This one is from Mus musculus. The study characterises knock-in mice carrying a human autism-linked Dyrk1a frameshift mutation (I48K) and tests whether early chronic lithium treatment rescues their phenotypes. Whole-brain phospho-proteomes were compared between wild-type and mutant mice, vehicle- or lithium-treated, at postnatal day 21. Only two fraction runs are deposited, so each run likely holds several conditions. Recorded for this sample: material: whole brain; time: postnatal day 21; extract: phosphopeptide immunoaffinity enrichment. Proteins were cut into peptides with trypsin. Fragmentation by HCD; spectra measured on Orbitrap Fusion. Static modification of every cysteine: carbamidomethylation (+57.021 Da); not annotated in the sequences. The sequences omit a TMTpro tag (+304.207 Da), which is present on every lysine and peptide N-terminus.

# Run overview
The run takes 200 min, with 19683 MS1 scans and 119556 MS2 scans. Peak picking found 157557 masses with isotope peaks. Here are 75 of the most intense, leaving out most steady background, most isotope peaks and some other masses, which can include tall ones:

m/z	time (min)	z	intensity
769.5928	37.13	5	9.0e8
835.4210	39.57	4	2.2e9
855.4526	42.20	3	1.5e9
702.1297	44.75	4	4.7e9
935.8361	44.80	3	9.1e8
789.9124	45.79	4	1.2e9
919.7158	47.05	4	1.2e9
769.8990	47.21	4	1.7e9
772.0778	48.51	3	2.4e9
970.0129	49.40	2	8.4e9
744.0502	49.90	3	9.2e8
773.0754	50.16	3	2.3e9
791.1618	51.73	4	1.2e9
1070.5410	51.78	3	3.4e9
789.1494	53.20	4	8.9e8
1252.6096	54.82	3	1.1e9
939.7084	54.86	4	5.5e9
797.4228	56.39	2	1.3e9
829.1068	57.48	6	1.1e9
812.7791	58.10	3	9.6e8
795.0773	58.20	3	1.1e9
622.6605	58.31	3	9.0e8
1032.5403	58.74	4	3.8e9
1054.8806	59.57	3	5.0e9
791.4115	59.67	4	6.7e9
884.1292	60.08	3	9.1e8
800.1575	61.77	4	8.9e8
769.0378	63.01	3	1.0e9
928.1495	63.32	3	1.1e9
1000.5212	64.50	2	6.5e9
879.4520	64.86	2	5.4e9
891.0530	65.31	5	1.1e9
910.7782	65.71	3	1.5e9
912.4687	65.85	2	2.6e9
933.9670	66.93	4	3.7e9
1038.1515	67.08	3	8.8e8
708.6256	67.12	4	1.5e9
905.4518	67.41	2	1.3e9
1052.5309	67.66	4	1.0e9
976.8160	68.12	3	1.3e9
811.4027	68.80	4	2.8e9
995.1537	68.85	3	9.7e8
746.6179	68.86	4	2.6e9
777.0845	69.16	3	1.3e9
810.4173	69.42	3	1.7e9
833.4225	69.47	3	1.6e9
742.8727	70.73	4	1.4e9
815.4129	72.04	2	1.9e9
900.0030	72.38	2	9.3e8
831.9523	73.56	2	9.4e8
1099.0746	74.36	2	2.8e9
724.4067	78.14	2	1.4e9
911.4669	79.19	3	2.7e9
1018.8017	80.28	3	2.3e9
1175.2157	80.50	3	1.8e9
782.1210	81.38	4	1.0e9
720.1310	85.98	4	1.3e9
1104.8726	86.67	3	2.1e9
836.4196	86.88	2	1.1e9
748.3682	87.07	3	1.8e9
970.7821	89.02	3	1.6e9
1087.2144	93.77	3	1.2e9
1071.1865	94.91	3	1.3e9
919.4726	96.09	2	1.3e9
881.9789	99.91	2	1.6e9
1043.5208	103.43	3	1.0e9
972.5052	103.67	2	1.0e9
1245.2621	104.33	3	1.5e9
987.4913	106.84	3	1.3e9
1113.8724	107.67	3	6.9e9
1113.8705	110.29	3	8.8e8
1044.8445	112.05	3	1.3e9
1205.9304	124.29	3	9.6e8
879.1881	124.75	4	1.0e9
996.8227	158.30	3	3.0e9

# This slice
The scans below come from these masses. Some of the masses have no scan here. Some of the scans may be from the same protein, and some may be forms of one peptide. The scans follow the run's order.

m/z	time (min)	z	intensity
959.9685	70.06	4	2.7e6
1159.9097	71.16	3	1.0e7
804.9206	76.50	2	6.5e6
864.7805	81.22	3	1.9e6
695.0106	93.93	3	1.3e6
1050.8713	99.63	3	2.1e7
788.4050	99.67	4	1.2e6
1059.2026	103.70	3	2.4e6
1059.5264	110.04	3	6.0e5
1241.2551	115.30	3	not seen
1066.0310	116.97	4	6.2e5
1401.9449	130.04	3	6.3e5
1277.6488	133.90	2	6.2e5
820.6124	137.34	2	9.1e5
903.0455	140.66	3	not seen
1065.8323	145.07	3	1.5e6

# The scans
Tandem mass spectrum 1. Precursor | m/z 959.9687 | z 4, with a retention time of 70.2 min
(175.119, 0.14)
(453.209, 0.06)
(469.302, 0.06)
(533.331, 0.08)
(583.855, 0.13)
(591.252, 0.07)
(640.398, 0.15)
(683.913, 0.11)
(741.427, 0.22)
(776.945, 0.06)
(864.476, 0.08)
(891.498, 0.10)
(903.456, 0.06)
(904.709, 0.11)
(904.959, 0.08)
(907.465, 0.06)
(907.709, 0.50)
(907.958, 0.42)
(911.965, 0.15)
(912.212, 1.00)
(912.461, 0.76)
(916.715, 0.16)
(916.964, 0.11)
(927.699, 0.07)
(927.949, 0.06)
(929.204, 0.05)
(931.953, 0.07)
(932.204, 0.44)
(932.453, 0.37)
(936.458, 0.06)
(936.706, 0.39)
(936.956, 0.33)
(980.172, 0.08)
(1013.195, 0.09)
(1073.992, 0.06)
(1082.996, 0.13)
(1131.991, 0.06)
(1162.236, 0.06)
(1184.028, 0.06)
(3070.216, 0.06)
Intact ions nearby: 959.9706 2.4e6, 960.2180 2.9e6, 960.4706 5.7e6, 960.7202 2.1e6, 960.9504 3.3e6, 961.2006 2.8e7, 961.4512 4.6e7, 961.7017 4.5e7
Assignment: VDLHTSGEHSELVQEENLS(+79.97)PGTQTPSNDK [0.20]; VDLHTSGEHSELVQEENLSPGTQT(+79.97)PSNDK [0.15]; DGSLVISQTWSGDIGDYTCEIISEGGSDSRTAR [0.10]; VDLHTS(+79.97)GEHSELVQEENLSPGTQTPSNDK [0.05]; something unlisted [0.50]
Source protein: Zinc finger protein 281 (Znf281, Q99LI5), if the peptide is right
Fragments explained for the leading candidate: 864.48 (y_5)

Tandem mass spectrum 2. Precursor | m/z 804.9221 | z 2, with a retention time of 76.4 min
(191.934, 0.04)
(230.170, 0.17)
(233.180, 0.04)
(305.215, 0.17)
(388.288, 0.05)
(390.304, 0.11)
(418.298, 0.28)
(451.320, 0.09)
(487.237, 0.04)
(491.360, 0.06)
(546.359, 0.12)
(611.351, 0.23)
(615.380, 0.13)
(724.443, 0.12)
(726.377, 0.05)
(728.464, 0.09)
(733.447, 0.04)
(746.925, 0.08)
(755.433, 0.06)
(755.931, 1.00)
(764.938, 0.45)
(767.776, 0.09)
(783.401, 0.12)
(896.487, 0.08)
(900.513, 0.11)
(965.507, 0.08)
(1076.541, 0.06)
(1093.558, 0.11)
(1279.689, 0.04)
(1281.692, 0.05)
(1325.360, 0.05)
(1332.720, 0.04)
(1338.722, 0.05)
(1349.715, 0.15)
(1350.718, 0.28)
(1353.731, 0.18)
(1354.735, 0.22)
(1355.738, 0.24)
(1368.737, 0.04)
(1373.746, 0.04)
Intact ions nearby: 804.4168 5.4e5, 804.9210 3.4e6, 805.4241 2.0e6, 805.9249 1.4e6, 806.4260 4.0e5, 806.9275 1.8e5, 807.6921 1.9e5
Assignment: IQS(+79.97)LGDCK [0.99]
Source protein: Alanine--tRNA ligase, cytoplasmic (Aars1, Q8BGQ7)
Peaks accounted for: 451.32 (y_1); 611.35 (y_2); 726.38 (y_3); 783.40 (y_4); 896.49 (y_5); 418.30 (b_1); 546.36 (b_2); 965.51 (y_6-H3PO4); 1093.56 (y_7-H3PO4); 615.38 (b_3-H3PO4); 728.46 (b_4-H3PO4); 900.51 (b_6-H3PO4); 390.30 (a_1); 755.93 (precursor-H3PO4(2+)); 305.22 (tag ion)

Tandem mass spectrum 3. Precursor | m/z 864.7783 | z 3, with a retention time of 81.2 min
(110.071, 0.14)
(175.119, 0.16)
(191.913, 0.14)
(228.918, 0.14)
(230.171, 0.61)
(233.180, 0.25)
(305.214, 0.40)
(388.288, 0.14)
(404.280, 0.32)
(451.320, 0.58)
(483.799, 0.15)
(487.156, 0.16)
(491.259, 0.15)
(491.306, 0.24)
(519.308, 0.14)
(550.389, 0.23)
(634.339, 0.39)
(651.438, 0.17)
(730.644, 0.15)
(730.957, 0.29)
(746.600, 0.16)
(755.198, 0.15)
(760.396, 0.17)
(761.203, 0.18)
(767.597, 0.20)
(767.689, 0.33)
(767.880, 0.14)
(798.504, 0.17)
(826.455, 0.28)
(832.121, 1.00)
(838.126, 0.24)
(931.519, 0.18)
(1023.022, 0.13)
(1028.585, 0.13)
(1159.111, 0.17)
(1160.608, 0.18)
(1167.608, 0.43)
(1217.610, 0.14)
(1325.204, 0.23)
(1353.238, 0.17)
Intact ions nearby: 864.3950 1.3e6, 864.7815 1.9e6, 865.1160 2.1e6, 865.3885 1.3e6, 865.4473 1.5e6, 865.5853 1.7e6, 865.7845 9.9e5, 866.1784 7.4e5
Assignment: VDDSS(+79.97)EDKTEFTVK [0.55]; VDDS(+79.97)SEDKTEFTVK [0.45]
Too few site-determining ions to place the modification firmly.
Source protein: Alanine--tRNA ligase, cytoplasmic (Aars1, Q8BGQ7)
Fragments explained for the leading candidate: 451.32 (y_1); 550.39 (y_2); 651.44 (y_3); 798.50 (y_4); 1028.59 (y_6); 730.96 (y_7(2+)); 404.28 (b_1); 519.31 (b_2); 634.34 (b_3); 832.12 (precursor-H3PO4(3+)); 305.21 (tag ion)

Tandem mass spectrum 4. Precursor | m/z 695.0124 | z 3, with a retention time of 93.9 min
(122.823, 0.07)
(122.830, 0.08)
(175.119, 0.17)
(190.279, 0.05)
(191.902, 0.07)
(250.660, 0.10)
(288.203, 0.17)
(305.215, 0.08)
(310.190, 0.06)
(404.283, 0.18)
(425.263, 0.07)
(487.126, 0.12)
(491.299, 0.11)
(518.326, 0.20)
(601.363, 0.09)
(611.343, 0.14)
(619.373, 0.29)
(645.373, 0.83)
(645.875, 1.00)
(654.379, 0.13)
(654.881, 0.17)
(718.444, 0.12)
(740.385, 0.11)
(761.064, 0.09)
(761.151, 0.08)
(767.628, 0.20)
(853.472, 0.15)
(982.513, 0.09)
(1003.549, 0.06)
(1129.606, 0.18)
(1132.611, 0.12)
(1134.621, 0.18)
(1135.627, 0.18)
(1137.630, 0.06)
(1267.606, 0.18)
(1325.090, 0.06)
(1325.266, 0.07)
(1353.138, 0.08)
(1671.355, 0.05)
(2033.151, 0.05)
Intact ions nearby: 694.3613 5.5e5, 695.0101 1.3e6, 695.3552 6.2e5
Assignment: VNTVDS(+79.97)TELEWHIR [0.75]; VNTVDST(+79.97)ELEWHIR [0.25]
Too few site-determining ions to place the modification firmly.
Source protein: Transmembrane protein 151B (Tmem151b, Q68FE7)
Fragments explained for the leading candidate: 175.12 (y_1); 288.20 (y_2); 425.26 (y_3); 611.34 (y_4); 740.39 (y_5); 853.47 (y_6); 982.51 (y_7); 404.28 (b_1); 518.33 (b_2); 619.37 (b_3); 718.44 (b_4); 1267.61 (y_10-H3PO4); 601.36 (b_3-H2O); 1003.55 (b_7-H3PO4); 305.22 (tag ion)

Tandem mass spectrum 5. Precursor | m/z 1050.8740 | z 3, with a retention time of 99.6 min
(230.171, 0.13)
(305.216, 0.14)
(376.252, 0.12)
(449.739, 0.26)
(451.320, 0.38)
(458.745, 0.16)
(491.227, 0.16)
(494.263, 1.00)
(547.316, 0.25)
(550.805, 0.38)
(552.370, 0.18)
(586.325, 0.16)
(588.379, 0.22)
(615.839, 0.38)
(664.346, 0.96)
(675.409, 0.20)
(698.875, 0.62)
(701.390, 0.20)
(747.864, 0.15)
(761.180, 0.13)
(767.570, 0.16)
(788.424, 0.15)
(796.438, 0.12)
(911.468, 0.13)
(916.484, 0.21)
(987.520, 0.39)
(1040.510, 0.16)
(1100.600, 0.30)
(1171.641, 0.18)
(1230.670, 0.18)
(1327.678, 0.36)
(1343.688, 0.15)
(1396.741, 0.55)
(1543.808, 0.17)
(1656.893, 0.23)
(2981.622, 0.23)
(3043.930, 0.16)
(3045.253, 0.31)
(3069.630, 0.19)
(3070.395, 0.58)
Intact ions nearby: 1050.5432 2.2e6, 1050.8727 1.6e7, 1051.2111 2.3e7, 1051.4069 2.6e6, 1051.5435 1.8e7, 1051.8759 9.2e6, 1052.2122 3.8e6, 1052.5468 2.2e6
Assignment: AGGGPGSQALAGDSLIPS(+79.97)PSLEESHK [0.99]
Source protein: C-Jun-amino-terminal kinase-interacting protein 2 (Mapk8ip2, Q9ERE9)
Peaks accounted for: 451.32 (y_1); 588.38 (y_2); 675.41 (y_3); 1230.67 (y_8); 615.84 (y_8(2+)); 747.86 (y_10(2+)); 376.25 (b_1); 547.32 (b_4); 701.39 (b_6); 788.42 (b_7); 916.48 (b_8); 987.52 (b_9); 1100.60 (b_10); 1171.64 (b_11); 1343.69 (b_13); 1543.81 (b_15); 1656.89 (b_16); 458.75 (y_5-NH3(2+)); 1396.74 (y_10-H3PO4); 698.88 (y_10-H3PO4(2+)); 491.23 (int. LIPS(+79.97)); 305.22 (tag ion)

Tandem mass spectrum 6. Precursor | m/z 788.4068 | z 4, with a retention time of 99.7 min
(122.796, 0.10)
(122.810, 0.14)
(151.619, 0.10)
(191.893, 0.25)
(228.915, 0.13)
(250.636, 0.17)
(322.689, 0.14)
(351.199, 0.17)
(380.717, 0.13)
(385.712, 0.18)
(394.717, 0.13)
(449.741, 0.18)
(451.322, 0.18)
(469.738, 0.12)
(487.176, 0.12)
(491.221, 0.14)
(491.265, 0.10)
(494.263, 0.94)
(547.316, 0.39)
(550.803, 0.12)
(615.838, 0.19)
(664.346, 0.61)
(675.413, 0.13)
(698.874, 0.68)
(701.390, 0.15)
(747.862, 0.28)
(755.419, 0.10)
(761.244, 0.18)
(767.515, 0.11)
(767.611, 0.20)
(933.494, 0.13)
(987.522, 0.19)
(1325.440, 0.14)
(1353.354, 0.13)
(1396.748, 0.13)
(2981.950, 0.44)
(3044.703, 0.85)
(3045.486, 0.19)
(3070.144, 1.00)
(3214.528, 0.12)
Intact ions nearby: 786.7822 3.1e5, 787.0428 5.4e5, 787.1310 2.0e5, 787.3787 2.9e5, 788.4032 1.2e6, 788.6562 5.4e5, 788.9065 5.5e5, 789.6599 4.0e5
The same neutral mass as scan 5, in a different charge state and at about the same time. Recurring here: that scan's b_4, b_6, b_9, y_1, y_3, y_8(2+) and y_10(2+).
Assignment: AGGGPGSQALAGDSLIPS(+79.97)PSLEESHK [0.90]
Source protein: C-Jun-amino-terminal kinase-interacting protein 2 (Mapk8ip2, Q9ERE9)
Peaks accounted for: 451.32 (y_1); 675.41 (y_3); 933.49 (y_5); 615.84 (y_8(2+)); 747.86 (y_10(2+)); 547.32 (b_4); 701.39 (b_6); 987.52 (b_9); 1396.75 (y_10-H3PO4); 698.87 (y_10-H3PO4(2+)); 755.42 (y_11-H3PO4(2+))

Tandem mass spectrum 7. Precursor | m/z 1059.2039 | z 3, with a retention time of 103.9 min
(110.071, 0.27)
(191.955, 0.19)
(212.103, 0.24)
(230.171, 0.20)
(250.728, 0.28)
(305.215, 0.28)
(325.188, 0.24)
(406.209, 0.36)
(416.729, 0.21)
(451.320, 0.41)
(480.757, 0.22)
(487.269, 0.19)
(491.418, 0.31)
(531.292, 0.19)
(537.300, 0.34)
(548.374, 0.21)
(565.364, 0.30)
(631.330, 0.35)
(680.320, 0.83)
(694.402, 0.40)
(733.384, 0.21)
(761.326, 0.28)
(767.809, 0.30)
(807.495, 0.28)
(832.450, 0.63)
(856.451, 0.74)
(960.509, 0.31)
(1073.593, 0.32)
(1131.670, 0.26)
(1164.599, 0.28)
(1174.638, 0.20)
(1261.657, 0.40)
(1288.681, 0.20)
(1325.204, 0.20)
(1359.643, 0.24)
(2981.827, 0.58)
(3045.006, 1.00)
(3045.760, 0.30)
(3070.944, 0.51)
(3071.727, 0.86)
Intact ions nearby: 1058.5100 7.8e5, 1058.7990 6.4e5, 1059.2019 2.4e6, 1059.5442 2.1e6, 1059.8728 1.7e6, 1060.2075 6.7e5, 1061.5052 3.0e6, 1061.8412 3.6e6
Assignment: EQNGVQLTNSTLINPPQT(+79.97)PVEVQER [0.90]
Source protein: Sodium-dependent dopamine transporter (Slc6a3, Q61327)
Peaks accounted for: 531.29 (y_4); 856.45 (y_7); 1359.64 (y_11); 680.32 (y_11(2+)); 733.38 (b_4); 832.45 (b_5); 960.51 (b_6); 1073.59 (b_7); 1174.64 (b_8); 1288.68 (b_9); 1164.60 (y_10-H3PO4); 1261.66 (y_11-H3PO4); 631.33 (y_11-H3PO4(2+)); 325.19 (int. INP); 305.22 (tag ion)

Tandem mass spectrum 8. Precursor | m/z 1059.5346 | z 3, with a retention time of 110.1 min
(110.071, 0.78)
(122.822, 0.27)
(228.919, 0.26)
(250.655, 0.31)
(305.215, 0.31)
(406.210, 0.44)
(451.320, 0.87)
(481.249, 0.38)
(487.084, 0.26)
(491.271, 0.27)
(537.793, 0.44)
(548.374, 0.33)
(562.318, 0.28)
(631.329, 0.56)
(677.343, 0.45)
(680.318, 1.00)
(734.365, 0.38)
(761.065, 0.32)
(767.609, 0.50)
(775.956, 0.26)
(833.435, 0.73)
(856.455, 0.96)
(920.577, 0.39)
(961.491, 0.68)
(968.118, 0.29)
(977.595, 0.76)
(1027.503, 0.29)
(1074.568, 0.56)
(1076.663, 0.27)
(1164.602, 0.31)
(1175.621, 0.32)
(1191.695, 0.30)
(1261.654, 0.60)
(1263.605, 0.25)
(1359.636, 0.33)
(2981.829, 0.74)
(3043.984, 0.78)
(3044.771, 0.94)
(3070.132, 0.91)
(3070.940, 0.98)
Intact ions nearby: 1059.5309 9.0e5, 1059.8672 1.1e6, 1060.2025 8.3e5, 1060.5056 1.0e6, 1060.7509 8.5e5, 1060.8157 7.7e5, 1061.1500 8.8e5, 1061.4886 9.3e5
Against scan 7, the neutral mass is about 0.99 Da heavier. Recurring here: scan 7's y_7, y_11 and y_11(2+). Moved by the same mass: scan 7's b_4 to 734.37, b_5 to 833.44, b_6 to 961.49, b_7 to 1074.57, b_8 to 1175.62.
Assignment: EQN(+0.98)GVQLTNSTLINPPQT(+79.97)PVEVQER [0.85]; something unlisted [0.15]
Source protein: Sodium-dependent dopamine transporter (Slc6a3, Q61327)
Peaks accounted for: 856.46 (y_7); 1359.64 (y_11); 680.32 (y_11(2+)); 562.32 (b_2); 677.34 (b_3); 734.37 (b_4); 833.44 (b_5); 961.49 (b_6); 1074.57 (b_7); 1175.62 (b_8); 1164.60 (y_10-H3PO4); 1261.65 (y_11-H3PO4); 631.33 (y_11-H3PO4(2+)); 305.22 (tag ion)

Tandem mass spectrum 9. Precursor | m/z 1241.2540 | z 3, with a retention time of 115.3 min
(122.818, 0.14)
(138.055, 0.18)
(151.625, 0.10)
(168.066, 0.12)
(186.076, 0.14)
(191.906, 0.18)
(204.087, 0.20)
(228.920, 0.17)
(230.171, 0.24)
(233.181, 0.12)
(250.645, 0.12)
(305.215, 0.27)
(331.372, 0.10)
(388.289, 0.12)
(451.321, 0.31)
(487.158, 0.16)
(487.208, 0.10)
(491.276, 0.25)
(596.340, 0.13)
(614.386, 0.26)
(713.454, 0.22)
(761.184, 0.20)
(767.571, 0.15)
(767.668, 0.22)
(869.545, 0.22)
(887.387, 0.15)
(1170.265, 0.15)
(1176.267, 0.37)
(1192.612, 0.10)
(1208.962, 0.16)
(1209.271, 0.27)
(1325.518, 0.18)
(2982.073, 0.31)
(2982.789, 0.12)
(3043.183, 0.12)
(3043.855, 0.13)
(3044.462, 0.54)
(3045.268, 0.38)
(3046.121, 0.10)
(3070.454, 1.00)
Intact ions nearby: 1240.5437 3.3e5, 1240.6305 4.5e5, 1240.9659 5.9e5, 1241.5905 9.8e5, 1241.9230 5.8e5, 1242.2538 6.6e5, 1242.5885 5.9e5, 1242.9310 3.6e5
Assignment: no reliable match

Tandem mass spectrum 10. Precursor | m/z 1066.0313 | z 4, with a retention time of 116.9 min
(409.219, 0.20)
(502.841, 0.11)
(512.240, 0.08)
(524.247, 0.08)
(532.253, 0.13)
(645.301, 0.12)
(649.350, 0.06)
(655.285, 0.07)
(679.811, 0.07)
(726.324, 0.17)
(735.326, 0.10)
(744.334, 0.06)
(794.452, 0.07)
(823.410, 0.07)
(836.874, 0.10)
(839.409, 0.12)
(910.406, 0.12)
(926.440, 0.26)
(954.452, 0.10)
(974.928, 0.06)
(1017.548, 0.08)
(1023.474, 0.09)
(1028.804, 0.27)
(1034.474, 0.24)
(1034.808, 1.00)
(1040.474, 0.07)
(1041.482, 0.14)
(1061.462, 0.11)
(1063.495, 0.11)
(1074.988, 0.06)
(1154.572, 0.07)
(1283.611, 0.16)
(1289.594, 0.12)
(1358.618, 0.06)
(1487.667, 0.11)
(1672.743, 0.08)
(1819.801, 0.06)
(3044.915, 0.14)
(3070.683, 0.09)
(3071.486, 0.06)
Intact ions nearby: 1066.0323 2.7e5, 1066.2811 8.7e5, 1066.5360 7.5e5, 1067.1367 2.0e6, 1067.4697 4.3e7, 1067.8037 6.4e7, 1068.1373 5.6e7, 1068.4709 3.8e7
Assignment: TLHS(+79.97)MSWMLLCCLMSLSWVQGEQSQKK [0.45]; T(+79.97)LHSMSWMLLCCLMSLSWVQGEQSQKK [0.15]; something unlisted [0.40]
Too few site-determining ions to place the modification firmly.
Source protein: Reg III delta (Reg3d, Q9QUS9), if the peptide is right
Fragments explained for the leading candidate: 823.41 (b_4); 954.45 (b_5); 1041.48 (b_6); 1358.62 (b_8); 679.81 (b_8(2+)); 1074.99 (b_14(2+)); 1023.47 (b_6-H2O); 512.24 (b_6-H2O(2+))

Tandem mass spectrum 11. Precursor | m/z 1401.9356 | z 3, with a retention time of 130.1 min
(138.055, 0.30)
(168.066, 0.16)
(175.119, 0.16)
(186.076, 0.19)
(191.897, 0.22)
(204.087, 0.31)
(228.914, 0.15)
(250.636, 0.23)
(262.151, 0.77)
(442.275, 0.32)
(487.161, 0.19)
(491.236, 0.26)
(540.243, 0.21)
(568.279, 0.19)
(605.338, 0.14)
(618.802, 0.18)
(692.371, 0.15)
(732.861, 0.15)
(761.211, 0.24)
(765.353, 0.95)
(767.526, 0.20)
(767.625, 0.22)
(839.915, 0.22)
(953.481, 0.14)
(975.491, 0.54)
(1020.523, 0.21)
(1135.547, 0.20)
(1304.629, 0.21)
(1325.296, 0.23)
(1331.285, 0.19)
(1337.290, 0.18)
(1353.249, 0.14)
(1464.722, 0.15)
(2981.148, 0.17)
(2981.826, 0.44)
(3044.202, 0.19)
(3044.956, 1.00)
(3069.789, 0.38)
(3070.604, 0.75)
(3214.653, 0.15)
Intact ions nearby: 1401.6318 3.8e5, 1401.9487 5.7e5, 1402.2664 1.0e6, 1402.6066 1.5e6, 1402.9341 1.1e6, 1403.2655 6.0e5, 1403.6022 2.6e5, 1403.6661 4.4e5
Assignment: HYSWAADTLDNVNLVSS(+79.97)PVHS(+79.97)GCSS(+79.97)PLPQYDSR [0.25]; HYSWAADTLDNVNLVS(+79.97)S(+79.97)PVHSGCSS(+79.97)PLPQYDSR [0.20]; HYSWAADTLDNVNLVSS(+79.97)PVHSGCS(+79.97)S(+79.97)PLPQYDSR [0.15]; HYSWAADTLDNVNLVS(+79.97)SPVHS(+79.97)GCSS(+79.97)PLPQYDSR [0.10]; something unlisted [0.30]
Too few site-determining ions to place the modification firmly.
Source protein: Ankyrin 3, epithelial (Ank3, S4R1U4), if the peptide is right
Fragments explained for the leading candidate: 175.12 (y_1); 262.15 (y_2); 540.24 (y_4); 765.35 (y_6); 975.49 (y_8); 442.28 (b_1); 605.34 (b_2); 692.37 (b_3); 1020.52 (b_6); 1135.55 (b_7); 568.28 (b_7(2+)); 618.80 (b_8(2+)); 1464.72 (b_10); 732.86 (b_10(2+))

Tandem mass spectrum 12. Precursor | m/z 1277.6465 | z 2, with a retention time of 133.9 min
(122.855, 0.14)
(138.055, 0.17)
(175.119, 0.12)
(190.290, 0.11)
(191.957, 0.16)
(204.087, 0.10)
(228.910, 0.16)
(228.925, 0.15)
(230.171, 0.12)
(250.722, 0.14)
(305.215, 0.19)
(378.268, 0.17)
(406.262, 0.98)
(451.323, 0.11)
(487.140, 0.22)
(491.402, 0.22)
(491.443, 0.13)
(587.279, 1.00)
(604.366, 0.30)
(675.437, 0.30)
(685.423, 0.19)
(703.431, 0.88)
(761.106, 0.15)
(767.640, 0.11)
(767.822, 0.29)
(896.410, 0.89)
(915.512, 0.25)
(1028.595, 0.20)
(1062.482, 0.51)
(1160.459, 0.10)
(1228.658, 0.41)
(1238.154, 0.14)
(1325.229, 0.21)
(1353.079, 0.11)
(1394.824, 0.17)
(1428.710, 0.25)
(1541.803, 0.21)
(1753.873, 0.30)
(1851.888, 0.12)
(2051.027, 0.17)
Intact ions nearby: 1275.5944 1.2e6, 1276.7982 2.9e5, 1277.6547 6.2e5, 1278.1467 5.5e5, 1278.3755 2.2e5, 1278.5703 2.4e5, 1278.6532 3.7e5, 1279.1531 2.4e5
Assignment: TPTVPDLPGVLPS(+79.97)PPDGPEER [0.90]
Source protein: Protein MTSS 1 (Mtss1, Q8R1S4)
Peaks accounted for: 175.12 (y_1); 587.28 (y_5); 896.41 (y_8); 1160.46 (y_10); 406.26 (b_1); 604.37 (b_3); 703.43 (b_4); 915.51 (b_6); 1028.60 (b_7); 1394.82 (b_11); 1062.48 (y_10-H3PO4); 1428.71 (y_14-H3PO4); 1541.80 (y_15-H3PO4); 1753.87 (y_17-H3PO4); 685.42 (b_4-H2O); 378.27 (a_1); 675.44 (a_4); 1228.66 (precursor-H3PO4(2+)); 305.22 (tag ion)

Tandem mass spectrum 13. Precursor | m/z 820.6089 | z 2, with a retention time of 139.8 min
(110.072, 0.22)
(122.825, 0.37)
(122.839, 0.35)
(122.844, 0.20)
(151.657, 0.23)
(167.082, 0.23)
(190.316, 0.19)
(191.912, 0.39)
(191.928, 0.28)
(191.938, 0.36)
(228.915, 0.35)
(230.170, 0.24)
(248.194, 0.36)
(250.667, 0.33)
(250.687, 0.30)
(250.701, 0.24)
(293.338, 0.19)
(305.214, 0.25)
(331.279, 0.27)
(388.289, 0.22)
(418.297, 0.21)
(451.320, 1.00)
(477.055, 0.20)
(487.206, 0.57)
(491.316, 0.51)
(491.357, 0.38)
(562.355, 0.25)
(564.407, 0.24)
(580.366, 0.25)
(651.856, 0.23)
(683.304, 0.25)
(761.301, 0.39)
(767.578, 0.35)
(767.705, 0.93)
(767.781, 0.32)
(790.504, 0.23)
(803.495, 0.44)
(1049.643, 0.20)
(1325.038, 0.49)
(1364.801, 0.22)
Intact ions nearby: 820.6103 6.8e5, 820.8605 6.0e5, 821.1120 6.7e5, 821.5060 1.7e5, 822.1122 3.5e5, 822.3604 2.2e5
Assignment: no peptide assigned

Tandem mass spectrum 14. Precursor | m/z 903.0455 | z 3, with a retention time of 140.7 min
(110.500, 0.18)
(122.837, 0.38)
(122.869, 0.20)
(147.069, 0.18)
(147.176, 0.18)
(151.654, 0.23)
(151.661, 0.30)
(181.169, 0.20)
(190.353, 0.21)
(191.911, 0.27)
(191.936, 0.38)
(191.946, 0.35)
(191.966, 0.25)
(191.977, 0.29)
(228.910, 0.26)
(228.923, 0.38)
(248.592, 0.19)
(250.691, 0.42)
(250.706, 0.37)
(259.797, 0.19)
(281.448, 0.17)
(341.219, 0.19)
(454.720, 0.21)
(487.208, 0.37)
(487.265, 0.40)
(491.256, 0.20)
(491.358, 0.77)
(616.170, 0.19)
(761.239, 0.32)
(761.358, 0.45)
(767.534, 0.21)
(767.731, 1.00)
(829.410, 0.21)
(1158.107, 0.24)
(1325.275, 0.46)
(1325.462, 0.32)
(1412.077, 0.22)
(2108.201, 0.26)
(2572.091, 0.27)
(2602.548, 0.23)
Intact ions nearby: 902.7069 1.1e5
Assignment: unknown

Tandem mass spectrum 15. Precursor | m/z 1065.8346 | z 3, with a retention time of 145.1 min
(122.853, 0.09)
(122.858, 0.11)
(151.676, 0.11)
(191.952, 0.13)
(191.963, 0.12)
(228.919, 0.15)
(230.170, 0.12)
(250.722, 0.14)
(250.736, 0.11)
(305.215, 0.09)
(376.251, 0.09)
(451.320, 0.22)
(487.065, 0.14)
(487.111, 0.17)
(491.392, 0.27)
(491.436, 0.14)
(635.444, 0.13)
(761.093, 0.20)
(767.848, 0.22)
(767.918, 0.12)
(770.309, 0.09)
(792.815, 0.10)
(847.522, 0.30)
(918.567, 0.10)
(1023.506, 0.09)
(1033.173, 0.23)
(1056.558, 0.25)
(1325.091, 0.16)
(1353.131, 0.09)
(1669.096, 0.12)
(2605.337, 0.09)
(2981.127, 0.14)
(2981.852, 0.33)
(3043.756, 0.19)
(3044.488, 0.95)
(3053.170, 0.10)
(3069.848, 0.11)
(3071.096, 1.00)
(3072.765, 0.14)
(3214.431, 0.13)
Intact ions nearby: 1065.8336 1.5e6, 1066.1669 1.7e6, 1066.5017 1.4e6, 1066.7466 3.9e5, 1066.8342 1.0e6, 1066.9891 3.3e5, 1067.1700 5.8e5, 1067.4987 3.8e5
Assignment: unidentified

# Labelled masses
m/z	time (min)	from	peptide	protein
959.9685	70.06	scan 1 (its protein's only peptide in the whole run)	VDLHTSGEHSELVQEENLS(+79.97)PGTQTPSNDK (only a guess)	Znf281, if the peptide is right (rests on one peptide)
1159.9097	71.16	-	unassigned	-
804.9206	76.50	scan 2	IQS(+79.97)LGDCK	Aars1
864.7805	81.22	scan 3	VDDSS(+79.97)EDKTEFTVK (site uncertain)	Aars1
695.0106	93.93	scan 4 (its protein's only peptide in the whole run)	VNTVDS(+79.97)TELEWHIR (site uncertain)	Tmem151b (rests on one peptide)
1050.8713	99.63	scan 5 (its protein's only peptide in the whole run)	AGGGPGSQALAGDSLIPS(+79.97)PSLEESHK	Mapk8ip2 (rests on one peptide)
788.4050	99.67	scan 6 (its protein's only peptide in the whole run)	AGGGPGSQALAGDSLIPS(+79.97)PSLEESHK	Mapk8ip2 (rests on one peptide)
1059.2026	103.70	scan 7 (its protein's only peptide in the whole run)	EQNGVQLTNSTLINPPQT(+79.97)PVEVQER	Slc6a3 (rests on one peptide)
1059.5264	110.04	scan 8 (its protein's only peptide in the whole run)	EQN(+0.98)GVQLTNSTLINPPQT(+79.97)PVEVQER	Slc6a3 (rests on one peptide)
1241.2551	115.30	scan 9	unassigned	-
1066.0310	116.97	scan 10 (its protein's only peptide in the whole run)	TLHS(+79.97)MSWMLLCCLMSLSWVQGEQSQKK (only a guess)	Reg3d, if the peptide is right (rests on one peptide)
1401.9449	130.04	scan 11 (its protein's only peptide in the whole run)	HYSWAADTLDNVNLVSS(+79.97)PVHS(+79.97)GCSS(+79.97)PLPQYDSR (only a guess)	Ank3, if the peptide is right (rests on one peptide)
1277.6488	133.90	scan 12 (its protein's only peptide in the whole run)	TPTVPDLPGVLPS(+79.97)PPDGPEER	Mtss1 (rests on one peptide)
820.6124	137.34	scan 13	unassigned	-
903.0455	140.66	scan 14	unassigned	-
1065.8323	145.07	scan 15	unassigned	-

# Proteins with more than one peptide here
- Scans 2 and 3: 2 peptides of Alanine--tRNA ligase, cytoplasmic (Aars1, Q8BGQ7). These scans cover residues 397-404 and 551-564 of its 968 residues.